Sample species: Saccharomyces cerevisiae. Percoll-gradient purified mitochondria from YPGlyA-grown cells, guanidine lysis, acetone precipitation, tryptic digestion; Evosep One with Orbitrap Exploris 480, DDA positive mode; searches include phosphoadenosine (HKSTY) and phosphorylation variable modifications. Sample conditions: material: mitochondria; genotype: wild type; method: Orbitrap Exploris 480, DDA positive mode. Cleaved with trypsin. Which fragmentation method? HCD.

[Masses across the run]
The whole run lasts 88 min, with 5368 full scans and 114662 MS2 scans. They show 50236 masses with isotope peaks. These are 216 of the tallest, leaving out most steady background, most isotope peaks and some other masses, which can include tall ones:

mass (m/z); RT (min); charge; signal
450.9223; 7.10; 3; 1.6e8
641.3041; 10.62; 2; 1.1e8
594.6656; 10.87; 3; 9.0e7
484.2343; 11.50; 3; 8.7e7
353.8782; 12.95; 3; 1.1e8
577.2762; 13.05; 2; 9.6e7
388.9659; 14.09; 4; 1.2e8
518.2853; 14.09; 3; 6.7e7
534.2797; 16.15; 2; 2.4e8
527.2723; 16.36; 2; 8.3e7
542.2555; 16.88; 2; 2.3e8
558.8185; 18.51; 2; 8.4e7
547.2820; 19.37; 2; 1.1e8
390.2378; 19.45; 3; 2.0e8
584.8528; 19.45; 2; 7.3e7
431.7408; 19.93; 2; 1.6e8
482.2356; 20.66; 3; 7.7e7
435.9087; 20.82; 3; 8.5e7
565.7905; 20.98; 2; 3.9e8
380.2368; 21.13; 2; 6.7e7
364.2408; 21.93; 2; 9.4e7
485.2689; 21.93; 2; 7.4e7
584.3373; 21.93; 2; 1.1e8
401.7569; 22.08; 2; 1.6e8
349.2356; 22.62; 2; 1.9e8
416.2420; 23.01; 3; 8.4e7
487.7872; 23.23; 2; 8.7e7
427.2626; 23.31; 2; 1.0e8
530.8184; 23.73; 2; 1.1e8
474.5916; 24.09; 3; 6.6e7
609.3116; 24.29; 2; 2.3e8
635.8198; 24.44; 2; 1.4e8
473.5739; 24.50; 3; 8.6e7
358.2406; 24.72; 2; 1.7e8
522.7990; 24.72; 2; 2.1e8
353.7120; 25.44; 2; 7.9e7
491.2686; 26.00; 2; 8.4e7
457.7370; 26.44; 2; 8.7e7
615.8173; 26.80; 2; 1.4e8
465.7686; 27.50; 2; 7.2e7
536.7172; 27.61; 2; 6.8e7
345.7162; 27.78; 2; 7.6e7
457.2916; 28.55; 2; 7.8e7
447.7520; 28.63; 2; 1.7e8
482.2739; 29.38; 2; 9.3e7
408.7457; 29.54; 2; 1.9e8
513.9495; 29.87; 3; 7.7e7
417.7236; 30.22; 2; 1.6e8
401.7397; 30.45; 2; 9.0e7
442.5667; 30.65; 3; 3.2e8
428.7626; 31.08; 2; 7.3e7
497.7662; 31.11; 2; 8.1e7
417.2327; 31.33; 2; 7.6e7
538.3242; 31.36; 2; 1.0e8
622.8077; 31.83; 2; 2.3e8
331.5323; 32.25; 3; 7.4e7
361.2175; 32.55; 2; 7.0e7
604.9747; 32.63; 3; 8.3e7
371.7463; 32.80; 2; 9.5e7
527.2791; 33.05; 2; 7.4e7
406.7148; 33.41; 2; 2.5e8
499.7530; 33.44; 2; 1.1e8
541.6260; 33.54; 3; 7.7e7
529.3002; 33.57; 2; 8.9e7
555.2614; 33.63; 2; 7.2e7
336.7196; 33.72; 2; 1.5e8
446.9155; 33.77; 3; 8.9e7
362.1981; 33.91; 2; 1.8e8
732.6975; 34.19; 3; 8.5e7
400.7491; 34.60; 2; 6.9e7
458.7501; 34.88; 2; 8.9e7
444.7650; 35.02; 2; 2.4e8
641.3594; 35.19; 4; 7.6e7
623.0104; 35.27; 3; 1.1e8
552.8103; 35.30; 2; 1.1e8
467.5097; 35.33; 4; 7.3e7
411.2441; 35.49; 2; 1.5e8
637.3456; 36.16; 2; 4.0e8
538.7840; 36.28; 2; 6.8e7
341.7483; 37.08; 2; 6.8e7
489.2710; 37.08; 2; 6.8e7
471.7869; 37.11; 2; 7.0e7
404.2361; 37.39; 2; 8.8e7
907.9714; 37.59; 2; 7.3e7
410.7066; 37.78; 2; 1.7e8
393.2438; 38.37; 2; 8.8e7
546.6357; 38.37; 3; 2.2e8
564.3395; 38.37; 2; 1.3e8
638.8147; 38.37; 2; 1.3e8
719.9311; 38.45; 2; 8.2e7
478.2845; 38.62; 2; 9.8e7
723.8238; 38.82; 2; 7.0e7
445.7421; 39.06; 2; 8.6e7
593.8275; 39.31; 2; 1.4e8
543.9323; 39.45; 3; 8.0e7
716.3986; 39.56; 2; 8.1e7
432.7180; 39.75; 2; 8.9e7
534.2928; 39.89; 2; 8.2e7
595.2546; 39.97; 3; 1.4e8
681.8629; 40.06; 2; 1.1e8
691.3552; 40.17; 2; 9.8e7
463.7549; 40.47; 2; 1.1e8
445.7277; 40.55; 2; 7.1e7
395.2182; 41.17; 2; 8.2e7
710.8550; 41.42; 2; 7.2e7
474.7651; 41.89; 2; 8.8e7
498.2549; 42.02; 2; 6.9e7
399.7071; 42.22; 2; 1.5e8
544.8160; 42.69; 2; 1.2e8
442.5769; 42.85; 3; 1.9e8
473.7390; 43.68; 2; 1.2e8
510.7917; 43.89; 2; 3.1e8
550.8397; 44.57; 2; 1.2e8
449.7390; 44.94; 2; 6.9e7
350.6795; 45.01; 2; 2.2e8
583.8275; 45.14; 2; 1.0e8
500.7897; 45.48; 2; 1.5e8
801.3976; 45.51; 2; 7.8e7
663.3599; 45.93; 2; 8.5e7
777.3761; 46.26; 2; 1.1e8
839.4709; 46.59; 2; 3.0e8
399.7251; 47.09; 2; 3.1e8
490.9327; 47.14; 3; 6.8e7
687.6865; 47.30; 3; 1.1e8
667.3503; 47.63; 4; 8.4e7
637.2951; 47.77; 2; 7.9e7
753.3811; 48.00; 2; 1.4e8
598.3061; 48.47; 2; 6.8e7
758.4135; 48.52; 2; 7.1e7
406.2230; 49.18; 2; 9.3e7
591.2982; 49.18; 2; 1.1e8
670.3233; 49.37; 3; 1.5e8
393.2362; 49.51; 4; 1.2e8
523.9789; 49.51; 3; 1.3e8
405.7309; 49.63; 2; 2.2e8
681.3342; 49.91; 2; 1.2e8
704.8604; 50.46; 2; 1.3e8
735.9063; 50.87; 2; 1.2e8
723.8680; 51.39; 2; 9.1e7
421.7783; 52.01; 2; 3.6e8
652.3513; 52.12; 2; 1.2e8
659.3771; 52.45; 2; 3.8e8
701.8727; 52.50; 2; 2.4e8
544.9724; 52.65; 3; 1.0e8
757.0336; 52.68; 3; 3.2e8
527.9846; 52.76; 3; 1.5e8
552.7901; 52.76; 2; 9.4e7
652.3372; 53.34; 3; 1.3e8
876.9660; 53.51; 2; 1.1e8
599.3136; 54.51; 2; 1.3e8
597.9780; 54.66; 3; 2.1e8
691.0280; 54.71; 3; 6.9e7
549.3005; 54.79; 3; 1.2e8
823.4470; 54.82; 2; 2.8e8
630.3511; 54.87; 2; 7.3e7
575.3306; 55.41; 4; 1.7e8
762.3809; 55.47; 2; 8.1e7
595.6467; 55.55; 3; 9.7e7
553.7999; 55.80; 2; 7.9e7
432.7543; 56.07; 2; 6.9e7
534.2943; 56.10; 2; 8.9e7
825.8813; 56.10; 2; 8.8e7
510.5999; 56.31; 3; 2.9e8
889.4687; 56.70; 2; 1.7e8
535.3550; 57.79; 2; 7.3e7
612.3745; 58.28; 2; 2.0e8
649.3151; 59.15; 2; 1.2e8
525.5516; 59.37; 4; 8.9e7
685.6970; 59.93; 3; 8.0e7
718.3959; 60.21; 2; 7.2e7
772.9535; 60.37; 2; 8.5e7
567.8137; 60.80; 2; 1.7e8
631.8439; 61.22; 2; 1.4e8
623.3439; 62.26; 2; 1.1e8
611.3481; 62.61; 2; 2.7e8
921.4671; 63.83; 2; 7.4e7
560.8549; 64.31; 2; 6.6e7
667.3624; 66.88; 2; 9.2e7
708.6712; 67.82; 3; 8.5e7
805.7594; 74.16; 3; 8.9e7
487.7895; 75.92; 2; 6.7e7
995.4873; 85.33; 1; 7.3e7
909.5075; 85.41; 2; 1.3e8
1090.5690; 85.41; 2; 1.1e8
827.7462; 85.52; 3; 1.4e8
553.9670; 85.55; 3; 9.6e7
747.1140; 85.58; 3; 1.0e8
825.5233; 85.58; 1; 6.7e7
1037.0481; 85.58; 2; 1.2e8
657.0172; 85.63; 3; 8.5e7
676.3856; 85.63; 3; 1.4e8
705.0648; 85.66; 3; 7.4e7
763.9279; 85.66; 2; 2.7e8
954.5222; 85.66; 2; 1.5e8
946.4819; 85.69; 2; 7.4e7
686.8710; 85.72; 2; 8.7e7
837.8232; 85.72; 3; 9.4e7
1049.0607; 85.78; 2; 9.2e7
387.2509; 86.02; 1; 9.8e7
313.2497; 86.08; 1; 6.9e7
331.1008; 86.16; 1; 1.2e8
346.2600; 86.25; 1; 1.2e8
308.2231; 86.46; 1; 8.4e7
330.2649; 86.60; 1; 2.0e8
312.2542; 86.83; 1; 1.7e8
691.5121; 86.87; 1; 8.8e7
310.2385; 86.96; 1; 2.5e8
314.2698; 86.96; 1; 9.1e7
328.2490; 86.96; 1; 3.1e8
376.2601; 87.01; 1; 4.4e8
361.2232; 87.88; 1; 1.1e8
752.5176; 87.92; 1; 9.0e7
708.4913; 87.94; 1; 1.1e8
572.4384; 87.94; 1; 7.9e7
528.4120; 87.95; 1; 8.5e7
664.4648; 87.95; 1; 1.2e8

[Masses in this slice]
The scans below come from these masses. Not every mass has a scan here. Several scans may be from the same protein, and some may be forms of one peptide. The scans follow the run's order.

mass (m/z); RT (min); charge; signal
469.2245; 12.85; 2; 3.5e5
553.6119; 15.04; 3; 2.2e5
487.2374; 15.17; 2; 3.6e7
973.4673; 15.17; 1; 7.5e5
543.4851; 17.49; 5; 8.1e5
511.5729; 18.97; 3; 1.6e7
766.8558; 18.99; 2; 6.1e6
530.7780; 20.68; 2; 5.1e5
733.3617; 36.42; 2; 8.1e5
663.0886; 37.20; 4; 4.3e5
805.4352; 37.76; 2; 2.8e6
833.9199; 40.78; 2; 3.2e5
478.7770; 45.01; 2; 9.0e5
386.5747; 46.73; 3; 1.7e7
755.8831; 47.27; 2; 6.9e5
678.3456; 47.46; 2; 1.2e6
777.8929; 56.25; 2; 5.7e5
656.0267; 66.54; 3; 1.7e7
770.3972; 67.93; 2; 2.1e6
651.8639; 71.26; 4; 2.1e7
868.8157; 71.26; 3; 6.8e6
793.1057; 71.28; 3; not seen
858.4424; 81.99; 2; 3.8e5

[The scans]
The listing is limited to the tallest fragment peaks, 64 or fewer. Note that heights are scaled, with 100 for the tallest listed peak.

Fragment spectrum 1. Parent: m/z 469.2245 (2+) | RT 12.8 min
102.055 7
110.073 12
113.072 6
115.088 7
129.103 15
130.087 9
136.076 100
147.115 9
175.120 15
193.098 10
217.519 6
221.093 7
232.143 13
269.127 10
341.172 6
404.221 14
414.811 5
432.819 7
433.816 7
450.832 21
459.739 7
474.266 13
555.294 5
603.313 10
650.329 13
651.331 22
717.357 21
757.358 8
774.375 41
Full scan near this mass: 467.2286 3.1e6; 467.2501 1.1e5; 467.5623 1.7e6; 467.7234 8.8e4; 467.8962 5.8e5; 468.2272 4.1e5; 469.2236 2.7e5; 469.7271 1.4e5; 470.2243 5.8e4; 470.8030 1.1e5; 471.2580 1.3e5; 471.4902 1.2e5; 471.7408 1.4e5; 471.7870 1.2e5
Assignment: YGNELEGR, probability 99%
Source protein: HSP70 co-chaperone SNL1 (SNL1, P40548)
Annotated peaks:
175.12	y1
232.14	y2
474.27	y4
603.31	y5
717.36	y6
774.38	y7
221.09	b2
757.36	y7-NH3
193.10	a2
102.06	immonium E
136.08	immonium Y

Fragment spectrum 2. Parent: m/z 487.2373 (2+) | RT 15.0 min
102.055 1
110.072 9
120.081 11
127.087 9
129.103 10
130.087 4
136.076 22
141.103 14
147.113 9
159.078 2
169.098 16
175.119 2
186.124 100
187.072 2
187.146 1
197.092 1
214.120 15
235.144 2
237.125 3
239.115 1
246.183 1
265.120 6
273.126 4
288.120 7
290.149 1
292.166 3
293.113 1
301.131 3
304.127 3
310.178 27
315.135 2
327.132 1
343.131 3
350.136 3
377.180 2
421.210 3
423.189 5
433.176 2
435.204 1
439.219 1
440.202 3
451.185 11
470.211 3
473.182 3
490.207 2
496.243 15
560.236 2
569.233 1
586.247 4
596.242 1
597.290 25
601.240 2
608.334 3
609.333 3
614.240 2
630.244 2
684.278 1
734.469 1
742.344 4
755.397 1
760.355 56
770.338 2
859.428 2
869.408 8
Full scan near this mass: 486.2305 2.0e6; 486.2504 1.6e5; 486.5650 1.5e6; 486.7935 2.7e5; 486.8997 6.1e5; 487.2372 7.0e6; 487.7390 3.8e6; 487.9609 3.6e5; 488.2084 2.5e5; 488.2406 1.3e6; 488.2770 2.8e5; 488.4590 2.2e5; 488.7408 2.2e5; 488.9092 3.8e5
Assignment: NVYTGEYK, probability 99%
Source protein: Aconitate hydratase, mitochondrial (ACO1, P19414)
Annotated peaks:
147.11	y1
310.18	y2
439.22	y3
496.24	y4
597.29	y5
760.36	y6
859.43	y7
214.12	b2
377.18	b3
129.10	y1-H2O
130.09	y1-NH3
292.17	y2-H2O
421.21	y3-H2O
742.34	y6-H2O
197.09	b2-NH3
186.12	a2
159.08	int. TG
187.07	int. GE
237.13	int. YT-CO
265.12	int. YT
288.12	int. TGE
293.11	int. EY
350.14	int. GEY
451.19	int. YTGE
102.06	immonium E
136.08	immonium Y

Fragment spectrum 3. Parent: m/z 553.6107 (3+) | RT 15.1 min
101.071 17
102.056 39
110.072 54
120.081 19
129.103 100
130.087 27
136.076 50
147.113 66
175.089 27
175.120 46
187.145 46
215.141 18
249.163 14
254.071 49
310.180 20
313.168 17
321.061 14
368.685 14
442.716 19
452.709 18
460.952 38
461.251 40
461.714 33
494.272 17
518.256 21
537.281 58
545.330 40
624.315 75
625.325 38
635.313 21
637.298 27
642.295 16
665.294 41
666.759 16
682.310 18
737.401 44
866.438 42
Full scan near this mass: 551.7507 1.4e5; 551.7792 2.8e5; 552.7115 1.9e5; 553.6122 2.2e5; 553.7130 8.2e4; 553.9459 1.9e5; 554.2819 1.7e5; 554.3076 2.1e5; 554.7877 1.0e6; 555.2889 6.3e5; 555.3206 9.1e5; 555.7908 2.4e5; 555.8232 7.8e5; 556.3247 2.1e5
Assignment: RYESEKELYNATR, probability 99%
Source protein: Non-histone chromosomal protein 6B (NHP6B, P11633)
Annotated peaks:
175.12	y1
461.25	y4
624.32	y5
737.40	y6
866.44	y7
665.29	b5
461.71	b7^2
518.26	b8^2
452.71	b7-H2O^2
637.30	a5
102.06	immonium E
136.08	immonium Y

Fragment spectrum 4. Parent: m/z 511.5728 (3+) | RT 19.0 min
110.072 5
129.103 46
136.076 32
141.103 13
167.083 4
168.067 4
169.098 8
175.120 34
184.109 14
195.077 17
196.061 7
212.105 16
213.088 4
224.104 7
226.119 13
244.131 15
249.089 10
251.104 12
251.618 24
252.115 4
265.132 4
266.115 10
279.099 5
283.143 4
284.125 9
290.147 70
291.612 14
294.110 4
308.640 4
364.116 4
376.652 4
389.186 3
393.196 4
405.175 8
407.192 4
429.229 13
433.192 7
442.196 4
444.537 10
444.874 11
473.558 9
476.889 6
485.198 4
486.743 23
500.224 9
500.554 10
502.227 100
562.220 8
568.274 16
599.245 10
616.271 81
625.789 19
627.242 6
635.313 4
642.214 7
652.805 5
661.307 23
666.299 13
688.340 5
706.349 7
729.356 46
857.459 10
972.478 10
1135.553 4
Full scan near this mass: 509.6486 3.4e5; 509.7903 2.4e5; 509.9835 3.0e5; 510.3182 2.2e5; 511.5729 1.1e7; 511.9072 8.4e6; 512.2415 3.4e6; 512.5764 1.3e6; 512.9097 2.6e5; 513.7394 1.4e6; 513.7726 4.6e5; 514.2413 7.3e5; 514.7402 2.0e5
Assignment: NPADYDKINPDDR, probability 99%
Source protein: Aconitate hydratase, mitochondrial (ACO1, P19414)
Annotated peaks:
175.12	y1
290.15	y2
405.18	y3
502.23	y4
251.62	y4^2
616.27	y5
308.64	y5^2
729.36	y6
857.46	y7
429.23	y7^2
972.48	y8
486.74	y8^2
1135.55	y9
568.27	y9^2
625.79	y10^2
661.31	y11^2
473.56	y12^3
212.11	b2
283.14	b3
485.20	y4-NH3
599.25	y5-NH3
195.08	b2-NH3
265.13	b3-H2O
266.12	b3-NH3
184.11	a2
141.10	int. PA-CO
169.10	int. PA
213.09	int. PD
244.13	int. DK
251.10	int. DY-CO
279.10	int. DY
284.13	int. PAD
407.19	int. YDK
562.22	int. PADYD
136.08	immonium Y

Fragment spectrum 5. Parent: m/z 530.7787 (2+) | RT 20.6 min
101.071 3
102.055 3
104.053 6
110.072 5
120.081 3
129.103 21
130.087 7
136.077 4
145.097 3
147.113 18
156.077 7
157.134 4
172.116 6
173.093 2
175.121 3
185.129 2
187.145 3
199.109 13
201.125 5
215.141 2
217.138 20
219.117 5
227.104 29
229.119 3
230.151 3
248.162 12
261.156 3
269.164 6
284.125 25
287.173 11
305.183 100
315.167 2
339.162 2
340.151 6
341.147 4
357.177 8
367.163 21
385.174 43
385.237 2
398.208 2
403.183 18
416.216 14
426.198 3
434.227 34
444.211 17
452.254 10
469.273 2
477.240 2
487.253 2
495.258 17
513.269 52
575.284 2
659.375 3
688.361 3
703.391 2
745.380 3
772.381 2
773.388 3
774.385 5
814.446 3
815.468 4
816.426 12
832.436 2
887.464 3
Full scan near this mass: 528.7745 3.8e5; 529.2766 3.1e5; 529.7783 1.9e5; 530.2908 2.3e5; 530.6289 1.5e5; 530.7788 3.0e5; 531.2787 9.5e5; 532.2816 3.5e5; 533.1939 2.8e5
Assignment: MIGAINAENK, probability 70% or other, probability 30%
Source protein: Aconitate hydratase, mitochondrial (ACO1, P19414), if the peptide is right
Annotated peaks:
147.11	y1
261.16	y2
575.28	y5
688.36	y6
816.43	y8
129.10	y1-H2O
130.09	y1-NH3
444.21	y4-NH3
217.14	a2
102.06	immonium E
104.05	immonium M

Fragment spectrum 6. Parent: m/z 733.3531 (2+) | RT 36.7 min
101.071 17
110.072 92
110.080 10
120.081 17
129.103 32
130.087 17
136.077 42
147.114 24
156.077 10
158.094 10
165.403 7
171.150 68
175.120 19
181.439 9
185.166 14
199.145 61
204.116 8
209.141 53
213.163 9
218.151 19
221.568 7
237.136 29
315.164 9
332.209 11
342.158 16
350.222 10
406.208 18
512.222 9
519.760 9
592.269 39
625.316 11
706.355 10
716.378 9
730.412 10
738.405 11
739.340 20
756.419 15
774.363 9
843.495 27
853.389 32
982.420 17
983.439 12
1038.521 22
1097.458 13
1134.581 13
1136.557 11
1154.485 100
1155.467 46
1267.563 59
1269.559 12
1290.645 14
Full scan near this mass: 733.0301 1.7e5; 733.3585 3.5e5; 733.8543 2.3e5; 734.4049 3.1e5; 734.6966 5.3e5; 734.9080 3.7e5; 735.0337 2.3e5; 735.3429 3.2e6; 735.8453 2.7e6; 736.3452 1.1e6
Assignment: VVIGDENFGEGSSR, probability 99%
Source protein: Aconitate hydratase, mitochondrial (ACO1, P19414)
Annotated peaks:
175.12	y1
406.21	y4
592.27	y6
739.34	y7
853.39	y8
982.42	y9
1097.46	y10
1154.49	y11
1267.56	y12
199.15	b2
158.09	y1-NH3
171.15	a2
185.17	int. VI-CO
213.16	int. VI
120.08	immonium F

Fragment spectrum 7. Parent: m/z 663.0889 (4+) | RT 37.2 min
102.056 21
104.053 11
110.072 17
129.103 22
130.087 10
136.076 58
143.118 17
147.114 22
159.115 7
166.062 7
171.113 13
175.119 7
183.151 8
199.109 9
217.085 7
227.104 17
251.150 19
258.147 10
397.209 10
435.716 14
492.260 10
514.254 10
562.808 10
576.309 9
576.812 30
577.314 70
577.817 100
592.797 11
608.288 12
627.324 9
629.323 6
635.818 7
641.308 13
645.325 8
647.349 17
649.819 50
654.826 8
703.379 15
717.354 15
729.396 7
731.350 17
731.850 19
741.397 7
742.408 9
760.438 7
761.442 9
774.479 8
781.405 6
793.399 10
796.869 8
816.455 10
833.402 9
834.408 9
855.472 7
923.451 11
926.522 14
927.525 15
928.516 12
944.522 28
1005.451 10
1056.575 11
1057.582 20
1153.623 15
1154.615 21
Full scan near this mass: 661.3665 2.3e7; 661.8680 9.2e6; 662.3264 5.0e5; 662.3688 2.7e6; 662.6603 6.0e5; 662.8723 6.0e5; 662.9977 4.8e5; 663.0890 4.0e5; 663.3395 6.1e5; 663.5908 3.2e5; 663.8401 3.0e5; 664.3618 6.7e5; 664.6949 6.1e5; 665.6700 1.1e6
Assignment: YRGHLENISNNYMIGAINAENKK, probability 99%
Source protein: Aconitate hydratase, mitochondrial (ACO1, P19414)
Annotated peaks:
147.11	y1
703.38	y6
816.46	y7
944.52	y9
514.25	b4
435.72	b7^2
492.26	b8^2
592.80	b10^2
649.82	b11^2
731.35	b12^2
796.87	b13^2
129.10	y1-H2O
130.09	y1-NH3
926.52	y9-H2O
781.41	y14-H2O^2
641.31	b11-NH3^2
102.06	immonium E
104.05	immonium M
110.07	immonium H
136.08	immonium Y
731.85	b12^2+i
927.53	y9-H2O+i

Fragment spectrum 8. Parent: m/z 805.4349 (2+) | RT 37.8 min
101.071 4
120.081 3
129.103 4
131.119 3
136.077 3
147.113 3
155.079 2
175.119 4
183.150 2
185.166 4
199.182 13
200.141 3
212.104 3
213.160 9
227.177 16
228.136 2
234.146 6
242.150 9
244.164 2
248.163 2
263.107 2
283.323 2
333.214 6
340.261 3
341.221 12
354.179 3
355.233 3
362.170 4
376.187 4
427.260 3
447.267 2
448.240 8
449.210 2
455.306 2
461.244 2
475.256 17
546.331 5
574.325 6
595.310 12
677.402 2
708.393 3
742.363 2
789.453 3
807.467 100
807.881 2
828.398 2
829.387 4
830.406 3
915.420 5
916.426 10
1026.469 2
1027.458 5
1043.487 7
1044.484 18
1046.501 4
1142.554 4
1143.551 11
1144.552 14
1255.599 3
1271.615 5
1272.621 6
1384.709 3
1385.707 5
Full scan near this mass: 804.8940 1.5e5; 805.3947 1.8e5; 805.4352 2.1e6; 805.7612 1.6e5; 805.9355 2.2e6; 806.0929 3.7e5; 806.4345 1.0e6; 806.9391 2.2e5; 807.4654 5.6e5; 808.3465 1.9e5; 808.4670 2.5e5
Assignment: ILLQVQSSTTSYNR, probability 90%
Source protein: Uncharacterized mitochondrial carrier YPR011C (YPR011C, Q12251)
Annotated peaks:
175.12	y1
828.40	y7
915.42	y8
1043.49	y9
1142.55	y10
227.18	b2
340.26	b3
449.21	y8-H2O^2
1026.47	y9-NH3
199.18	a2
101.07	immonium Q
136.08	immonium Y

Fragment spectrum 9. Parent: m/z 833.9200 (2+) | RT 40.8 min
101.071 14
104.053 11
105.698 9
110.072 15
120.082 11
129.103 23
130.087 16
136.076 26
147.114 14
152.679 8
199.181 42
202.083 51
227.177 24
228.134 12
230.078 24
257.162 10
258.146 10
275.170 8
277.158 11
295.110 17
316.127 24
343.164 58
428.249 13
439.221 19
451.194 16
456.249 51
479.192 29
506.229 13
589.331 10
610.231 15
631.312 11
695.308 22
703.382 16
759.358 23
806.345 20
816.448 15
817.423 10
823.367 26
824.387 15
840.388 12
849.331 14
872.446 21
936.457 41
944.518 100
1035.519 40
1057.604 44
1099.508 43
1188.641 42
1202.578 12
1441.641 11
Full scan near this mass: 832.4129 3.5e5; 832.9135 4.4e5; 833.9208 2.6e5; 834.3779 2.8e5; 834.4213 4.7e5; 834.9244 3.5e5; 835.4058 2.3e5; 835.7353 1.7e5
Relative to scan 7, this peptide measures about 982.50 Da lighter. The peaks in common include scan 7's y1, y6 and y9.
Assignment: SNNYMIGAINAENKK, probability 99%
Source protein: Aconitate hydratase, mitochondrial (ACO1, P19414)
Annotated peaks:
147.11	y1
589.33	y5
703.38	y6
944.52	y9
1057.60	y10
1188.64	y11
202.08	b2
316.13	b3
479.19	b4
610.23	b5
129.10	y1-H2O
130.09	y1-NH3
451.19	a4
104.05	immonium M
136.08	immonium Y

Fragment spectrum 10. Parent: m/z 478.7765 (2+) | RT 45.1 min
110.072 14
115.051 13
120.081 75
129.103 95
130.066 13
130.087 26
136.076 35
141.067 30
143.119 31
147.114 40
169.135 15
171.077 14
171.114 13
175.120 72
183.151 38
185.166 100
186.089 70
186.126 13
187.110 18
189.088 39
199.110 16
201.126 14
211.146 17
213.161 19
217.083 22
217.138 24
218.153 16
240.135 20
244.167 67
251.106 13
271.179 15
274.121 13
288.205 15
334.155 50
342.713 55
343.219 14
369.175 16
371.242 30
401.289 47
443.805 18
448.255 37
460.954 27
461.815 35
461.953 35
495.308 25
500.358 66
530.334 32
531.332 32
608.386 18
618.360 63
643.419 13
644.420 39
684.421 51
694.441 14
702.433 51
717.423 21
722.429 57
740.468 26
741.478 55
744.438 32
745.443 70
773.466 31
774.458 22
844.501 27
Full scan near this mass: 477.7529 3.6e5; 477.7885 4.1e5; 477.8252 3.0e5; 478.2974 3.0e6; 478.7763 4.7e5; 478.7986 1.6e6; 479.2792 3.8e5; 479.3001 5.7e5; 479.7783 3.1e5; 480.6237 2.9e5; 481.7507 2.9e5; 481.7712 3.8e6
Assignment: SEPLELIR, probability 90%
Source protein: Protein MRG3-like (YKL133C, P36066)
Annotated peaks:
175.12	y1
288.21	y2
401.29	y3
530.33	y4
643.42	y5
740.47	y6
217.08	b2
271.18	y2-NH3
189.09	a2

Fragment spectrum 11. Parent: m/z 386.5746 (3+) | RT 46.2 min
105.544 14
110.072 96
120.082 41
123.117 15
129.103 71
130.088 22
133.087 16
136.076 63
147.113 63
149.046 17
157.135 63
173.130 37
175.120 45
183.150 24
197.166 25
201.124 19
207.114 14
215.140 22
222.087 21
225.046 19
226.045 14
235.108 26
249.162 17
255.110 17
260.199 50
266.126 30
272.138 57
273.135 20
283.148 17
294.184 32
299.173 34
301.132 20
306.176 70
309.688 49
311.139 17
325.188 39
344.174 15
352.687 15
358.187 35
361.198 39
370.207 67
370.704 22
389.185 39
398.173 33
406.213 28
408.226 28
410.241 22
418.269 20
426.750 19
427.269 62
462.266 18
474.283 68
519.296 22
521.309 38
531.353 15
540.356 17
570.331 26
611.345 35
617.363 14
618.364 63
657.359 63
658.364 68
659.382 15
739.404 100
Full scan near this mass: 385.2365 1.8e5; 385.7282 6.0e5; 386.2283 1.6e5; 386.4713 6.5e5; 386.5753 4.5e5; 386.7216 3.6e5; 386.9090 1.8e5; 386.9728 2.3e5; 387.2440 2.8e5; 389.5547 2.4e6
Assignment: KQGLLPLNFK, probability 99%
Source protein: Aconitate hydratase, mitochondrial (ACO1, P19414)
Annotated peaks:
147.11	y1
294.18	y2
408.23	y3
521.31	y4
618.36	y5
309.69	y5^2
427.27	b4
540.36	b5
129.10	y1-H2O
130.09	y1-NH3
410.24	b4-NH3
120.08	immonium F

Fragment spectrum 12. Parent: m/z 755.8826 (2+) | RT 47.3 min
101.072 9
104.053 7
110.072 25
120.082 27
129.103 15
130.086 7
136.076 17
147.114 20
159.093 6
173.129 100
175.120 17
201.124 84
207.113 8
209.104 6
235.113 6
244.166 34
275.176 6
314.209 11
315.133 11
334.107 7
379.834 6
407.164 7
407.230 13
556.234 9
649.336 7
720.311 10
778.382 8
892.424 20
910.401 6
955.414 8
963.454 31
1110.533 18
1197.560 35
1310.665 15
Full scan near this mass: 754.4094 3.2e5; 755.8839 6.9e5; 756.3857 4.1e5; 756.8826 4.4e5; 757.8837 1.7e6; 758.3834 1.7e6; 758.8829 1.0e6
Assignment: SIISFANENQYPK, probability 99%
Source protein: Protein MRG3-like (YKL133C, P36066)
Annotated peaks:
147.11	y1
244.17	y2
407.23	y3
649.34	y5
778.38	y6
892.42	y7
963.45	y8
1110.53	y9
1197.56	y10
1310.67	y11
201.12	b2
314.21	b3
129.10	y1-H2O
130.09	y1-NH3
173.13	a2
315.13	int. ANE
101.07	immonium Q
120.08	immonium F
136.08	immonium Y

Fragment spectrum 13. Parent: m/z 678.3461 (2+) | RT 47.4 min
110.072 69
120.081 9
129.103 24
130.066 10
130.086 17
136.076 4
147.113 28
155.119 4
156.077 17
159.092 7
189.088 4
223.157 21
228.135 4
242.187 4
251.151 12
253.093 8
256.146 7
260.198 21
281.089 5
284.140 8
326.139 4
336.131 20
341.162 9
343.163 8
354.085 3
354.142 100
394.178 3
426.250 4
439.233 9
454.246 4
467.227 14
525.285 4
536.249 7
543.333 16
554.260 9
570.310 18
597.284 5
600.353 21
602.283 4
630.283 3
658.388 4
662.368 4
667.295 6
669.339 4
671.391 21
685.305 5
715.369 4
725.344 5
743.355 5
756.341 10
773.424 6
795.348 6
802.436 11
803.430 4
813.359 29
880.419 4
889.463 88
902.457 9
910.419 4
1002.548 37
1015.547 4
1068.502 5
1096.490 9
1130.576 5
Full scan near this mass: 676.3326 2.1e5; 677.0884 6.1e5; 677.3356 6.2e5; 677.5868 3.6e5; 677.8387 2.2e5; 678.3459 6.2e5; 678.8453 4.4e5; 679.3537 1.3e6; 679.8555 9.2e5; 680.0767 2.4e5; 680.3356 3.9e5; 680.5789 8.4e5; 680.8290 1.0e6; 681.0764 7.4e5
Assignment: TDHISMAGPWLK, probability 99%
Source protein: Aconitate hydratase, mitochondrial (ACO1, P19414)
Annotated peaks:
147.11	y1
260.20	y2
543.33	y4
600.35	y5
671.39	y6
802.44	y7
889.46	y8
1002.55	y9
570.31	y10^2
354.14	b3
467.23	b4
554.26	b5
685.31	b6
756.34	b7
813.36	b8
910.42	b9
1096.49	b10
129.10	y1-H2O
130.09	y1-NH3
242.19	y2-H2O
336.13	b3-H2O
536.25	b5-H2O
667.30	b6-H2O
795.35	b8-H2O
189.09	a2
439.23	a4
1068.50	a10
669.34	precursor-H2O^2
223.16	int. HI-CO
251.15	int. HI
253.09	int. DH
256.15	int. PW-CO
284.14	int. PW
341.16	int. GPW
454.25	int. GPWL
110.07	immonium H
159.09	immonium W

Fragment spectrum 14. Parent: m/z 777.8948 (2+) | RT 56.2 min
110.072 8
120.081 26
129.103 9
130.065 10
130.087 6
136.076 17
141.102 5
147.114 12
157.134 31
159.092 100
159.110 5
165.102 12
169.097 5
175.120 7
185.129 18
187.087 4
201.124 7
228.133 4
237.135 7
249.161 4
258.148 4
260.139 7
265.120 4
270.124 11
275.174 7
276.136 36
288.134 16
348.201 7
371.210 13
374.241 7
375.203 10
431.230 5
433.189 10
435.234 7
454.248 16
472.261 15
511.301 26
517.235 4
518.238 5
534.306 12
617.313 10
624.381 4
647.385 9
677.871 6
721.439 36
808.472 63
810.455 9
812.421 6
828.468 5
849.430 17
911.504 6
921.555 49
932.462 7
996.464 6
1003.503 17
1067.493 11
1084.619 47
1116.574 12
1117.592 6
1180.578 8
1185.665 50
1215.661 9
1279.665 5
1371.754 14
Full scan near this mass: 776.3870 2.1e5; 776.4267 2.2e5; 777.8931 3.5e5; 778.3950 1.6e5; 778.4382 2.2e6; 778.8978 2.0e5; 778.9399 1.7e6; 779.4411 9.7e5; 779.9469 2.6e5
Assignment: FQVLAM(ox)GGNELGFR, probability 90%
Source protein: Uncharacterized mitochondrial carrier YPR011C (YPR011C, Q12251)
Annotated peaks:
175.12	y1
849.43	y8
996.46	y9
1067.49	y10
1180.58	y11
1279.67	y12
276.14	b2
375.20	b3
932.46	y9-CH4SO
1003.50	y10-CH4SO
1215.66	y12-CH4SO
120.08	immonium F

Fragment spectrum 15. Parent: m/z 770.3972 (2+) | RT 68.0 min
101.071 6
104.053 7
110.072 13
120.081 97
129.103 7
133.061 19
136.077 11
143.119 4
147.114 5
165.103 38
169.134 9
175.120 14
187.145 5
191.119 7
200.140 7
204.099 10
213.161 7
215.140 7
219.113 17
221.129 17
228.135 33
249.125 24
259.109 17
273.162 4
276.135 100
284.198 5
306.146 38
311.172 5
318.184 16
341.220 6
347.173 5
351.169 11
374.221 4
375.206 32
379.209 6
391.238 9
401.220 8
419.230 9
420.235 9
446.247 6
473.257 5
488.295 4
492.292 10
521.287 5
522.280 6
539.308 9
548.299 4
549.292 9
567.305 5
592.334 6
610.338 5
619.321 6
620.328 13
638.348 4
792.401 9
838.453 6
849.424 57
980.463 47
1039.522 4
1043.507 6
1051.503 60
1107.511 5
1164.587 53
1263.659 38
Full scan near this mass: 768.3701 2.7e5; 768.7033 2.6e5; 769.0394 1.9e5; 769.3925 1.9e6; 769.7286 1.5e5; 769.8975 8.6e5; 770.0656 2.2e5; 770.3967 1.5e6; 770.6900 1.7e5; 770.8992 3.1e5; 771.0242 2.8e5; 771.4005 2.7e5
Assignment: FQVLAMGGNELGFR picked at isotope +1, probability 99%
Source protein: Uncharacterized mitochondrial carrier YPR011C (YPR011C, Q12251)
Annotated peaks:
175.12	y1
379.21	y3
492.29	y4
792.40	y7
849.42	y8
980.46	y9
1051.50	y10
1164.59	y11
1263.66	y12
276.14	b2
375.21	b3
488.30	b4
259.11	b2-NH3
200.14	int. QV-CO
213.16	int. VL
228.14	int. QV
284.20	int. VLA
318.18	int. LGF
341.22	int. QVL
101.07	immonium Q
104.05	immonium M
120.08	immonium F

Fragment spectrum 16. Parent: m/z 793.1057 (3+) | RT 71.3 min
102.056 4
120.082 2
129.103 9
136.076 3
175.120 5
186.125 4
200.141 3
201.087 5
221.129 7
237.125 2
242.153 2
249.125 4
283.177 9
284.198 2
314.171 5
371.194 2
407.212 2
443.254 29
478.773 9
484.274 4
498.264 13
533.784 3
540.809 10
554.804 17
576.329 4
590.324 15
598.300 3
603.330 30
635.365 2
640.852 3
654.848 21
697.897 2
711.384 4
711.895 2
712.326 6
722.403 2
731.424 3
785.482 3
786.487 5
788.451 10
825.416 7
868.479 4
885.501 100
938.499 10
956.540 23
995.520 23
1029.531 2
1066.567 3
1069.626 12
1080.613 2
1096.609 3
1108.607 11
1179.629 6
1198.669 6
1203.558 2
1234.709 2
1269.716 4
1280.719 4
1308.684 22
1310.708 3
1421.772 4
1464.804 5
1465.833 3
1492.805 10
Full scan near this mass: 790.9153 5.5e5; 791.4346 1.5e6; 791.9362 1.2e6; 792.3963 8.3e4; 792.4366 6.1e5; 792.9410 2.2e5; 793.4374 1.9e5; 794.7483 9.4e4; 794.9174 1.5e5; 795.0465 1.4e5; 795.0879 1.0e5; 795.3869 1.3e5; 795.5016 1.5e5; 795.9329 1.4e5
Assignment: PDDRIDILGLAELAPGKPVTMR, probability 99%
Source protein: Aconitate hydratase, mitochondrial (ACO1, P19414)
Annotated peaks:
175.12	y1
407.21	y3
603.33	y5
731.42	y6
788.45	y7
885.50	y8
443.25	y8^2
956.54	y9
478.77	y9^2
1069.63	y10
1198.67	y11
1269.72	y12
712.33	b6
825.42	b7
938.50	b8
995.52	b9
498.26	b9^2
1108.61	b10
554.80	b10^2
1179.63	b11
590.32	b11^2
1308.68	b12
654.85	b12^2
1421.77	b13
711.38	b13^2
1492.81	b14
868.48	y8-NH3
711.90	y14-NH3^2
1080.61	a10
1464.80	a14
186.13	int. GK
201.09	int. AE
242.15	int. GLA
283.18	int. PGK
284.20	int. ILG
314.17	int. LAE
371.19	int. GLAE
102.06	immonium E

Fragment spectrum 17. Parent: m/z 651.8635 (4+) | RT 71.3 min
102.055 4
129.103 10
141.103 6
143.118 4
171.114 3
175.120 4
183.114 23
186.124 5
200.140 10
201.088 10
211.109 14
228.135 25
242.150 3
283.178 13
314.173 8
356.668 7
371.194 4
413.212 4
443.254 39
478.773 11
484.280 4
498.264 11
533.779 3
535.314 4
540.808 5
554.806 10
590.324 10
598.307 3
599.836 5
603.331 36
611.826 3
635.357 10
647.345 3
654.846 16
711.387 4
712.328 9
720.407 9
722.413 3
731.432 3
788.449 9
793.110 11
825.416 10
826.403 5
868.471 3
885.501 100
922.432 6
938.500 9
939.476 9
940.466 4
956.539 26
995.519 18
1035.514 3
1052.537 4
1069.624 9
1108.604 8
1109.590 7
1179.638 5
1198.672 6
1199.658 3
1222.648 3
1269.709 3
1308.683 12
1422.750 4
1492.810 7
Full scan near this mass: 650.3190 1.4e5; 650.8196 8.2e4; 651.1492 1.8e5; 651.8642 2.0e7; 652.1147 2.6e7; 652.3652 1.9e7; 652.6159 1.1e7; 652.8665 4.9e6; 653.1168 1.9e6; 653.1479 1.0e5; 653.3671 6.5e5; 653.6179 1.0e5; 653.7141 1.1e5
Relative to scan 16, the neutral mass is about 227.13 Da heavier. Shared peaks include that scan's y7, y8, y8^2, y9, y9^2, y10, y11 and y12. Shifted by that mass, divided by the ion's charge: that scan's b7 to 1052.54 (b9 here), b9 to 1222.65 (b11 here), b9^2 to 611.83 (b11^2 here).
Assignment: INPDDRIDILGLAELAPGKPVTMR, probability 99%
Source protein: Aconitate hydratase, mitochondrial (ACO1, P19414)
Annotated peaks:
175.12	y1
603.33	y5
731.43	y6
788.45	y7
885.50	y8
443.25	y8^2
956.54	y9
478.77	y9^2
1069.62	y10
535.31	y10^2
1198.67	y11
599.84	y11^2
1269.71	y12
635.36	y12^2
720.41	y14^2
722.41	y20^3
793.11	y22^3
228.14	b2
1052.54	b9
1222.65	b11
611.83	b11^2
868.47	y8-NH3
211.11	b2-NH3
922.43	b8-NH3
1035.51	b9-NH3
200.14	a2
143.12	int. LG-CO
171.11	int. LG
186.12	int. GK
201.09	int. AE
242.15	int. GLA
283.18	int. PGK
314.17	int. LAE
371.19	int. GLAE
712.33	int. PDDRID
102.06	immonium E

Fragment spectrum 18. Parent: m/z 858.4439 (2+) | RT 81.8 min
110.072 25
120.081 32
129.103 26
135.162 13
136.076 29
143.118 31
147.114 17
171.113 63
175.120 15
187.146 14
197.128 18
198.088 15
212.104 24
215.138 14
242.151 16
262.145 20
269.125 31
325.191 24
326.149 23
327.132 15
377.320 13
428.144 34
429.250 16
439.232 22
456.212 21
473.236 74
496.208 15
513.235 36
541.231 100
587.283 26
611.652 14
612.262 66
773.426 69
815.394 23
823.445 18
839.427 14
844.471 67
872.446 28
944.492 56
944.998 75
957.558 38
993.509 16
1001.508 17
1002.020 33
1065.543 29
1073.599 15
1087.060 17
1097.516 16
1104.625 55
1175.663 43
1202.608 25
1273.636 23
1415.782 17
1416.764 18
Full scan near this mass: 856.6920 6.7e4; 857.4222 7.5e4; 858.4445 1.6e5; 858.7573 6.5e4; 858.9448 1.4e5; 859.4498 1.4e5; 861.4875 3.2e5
Assignment: (pyro)-QDSNIAFLAGGVAGAVSR, probability 90%
Source protein: Uncharacterized mitochondrial carrier YPR011C (YPR011C, Q12251)
Annotated peaks:
175.12	y1
773.43	y9
844.47	y10
957.56	y11
1104.63	y12
1175.66	y13
428.14	b4
541.23	b5
612.26	b6
513.24	a5
242.15	int. LAG
120.08	immonium F

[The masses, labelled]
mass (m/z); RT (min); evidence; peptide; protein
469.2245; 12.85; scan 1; YGNELEGR; SNL1
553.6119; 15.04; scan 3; RYESEKELYNATR; NHP6B
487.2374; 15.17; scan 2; NVYTGEYK; ACO1
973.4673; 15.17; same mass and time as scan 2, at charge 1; NVYTGEYK; ACO1
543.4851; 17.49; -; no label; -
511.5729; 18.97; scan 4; NPADYDKINPDDR; ACO1
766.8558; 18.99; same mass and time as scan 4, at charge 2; NPADYDKINPDDR; ACO1
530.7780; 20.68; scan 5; MIGAINAENK (uncertain); ACO1, if the peptide is right
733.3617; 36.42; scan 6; VVIGDENFGEGSSR; ACO1
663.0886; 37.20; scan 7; YRGHLENISNNYMIGAINAENKK; ACO1
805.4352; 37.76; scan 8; ILLQVQSSTTSYNR; YPR011C
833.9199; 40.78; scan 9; SNNYMIGAINAENKK; ACO1
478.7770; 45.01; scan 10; SEPLELIR; YKL133C
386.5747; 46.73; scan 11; KQGLLPLNFK; ACO1
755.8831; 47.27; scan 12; SIISFANENQYPK; YKL133C
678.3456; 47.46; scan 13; TDHISMAGPWLK; ACO1
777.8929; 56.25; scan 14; FQVLAM(ox)GGNELGFR; YPR011C
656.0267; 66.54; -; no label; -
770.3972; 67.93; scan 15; FQVLAMGGNELGFR picked at isotope +1; YPR011C
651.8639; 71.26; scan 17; INPDDRIDILGLAELAPGKPVTMR; ACO1
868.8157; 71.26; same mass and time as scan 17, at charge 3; INPDDRIDILGLAELAPGKPVTMR; ACO1
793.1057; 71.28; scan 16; PDDRIDILGLAELAPGKPVTMR; ACO1
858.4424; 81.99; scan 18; (pyro)-QDSNIAFLAGGVAGAVSR; YPR011C

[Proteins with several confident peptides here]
- Scans 2, 4, 6, 7, 9, 11, 13, 16 and 17: 9 peptides of Aconitate hydratase, mitochondrial (ACO1, P19414). These scans cover residues 591-625, 631-638, 655-668 and 698-738 of its 778 residues. Scan 5 may belong here too.
- Scans 8, 14, 15 and 18: 3 peptides of Uncharacterized mitochondrial carrier YPR011C (YPR011C, Q12251). These scans cover residues 20-37, 48-61 and 261-274 of its 326 residues.
- Scans 10 and 12: 2 peptides of Protein MRG3-like (YKL133C, P36066). These scans cover residues 354-361 and 381-393 of its 463 residues.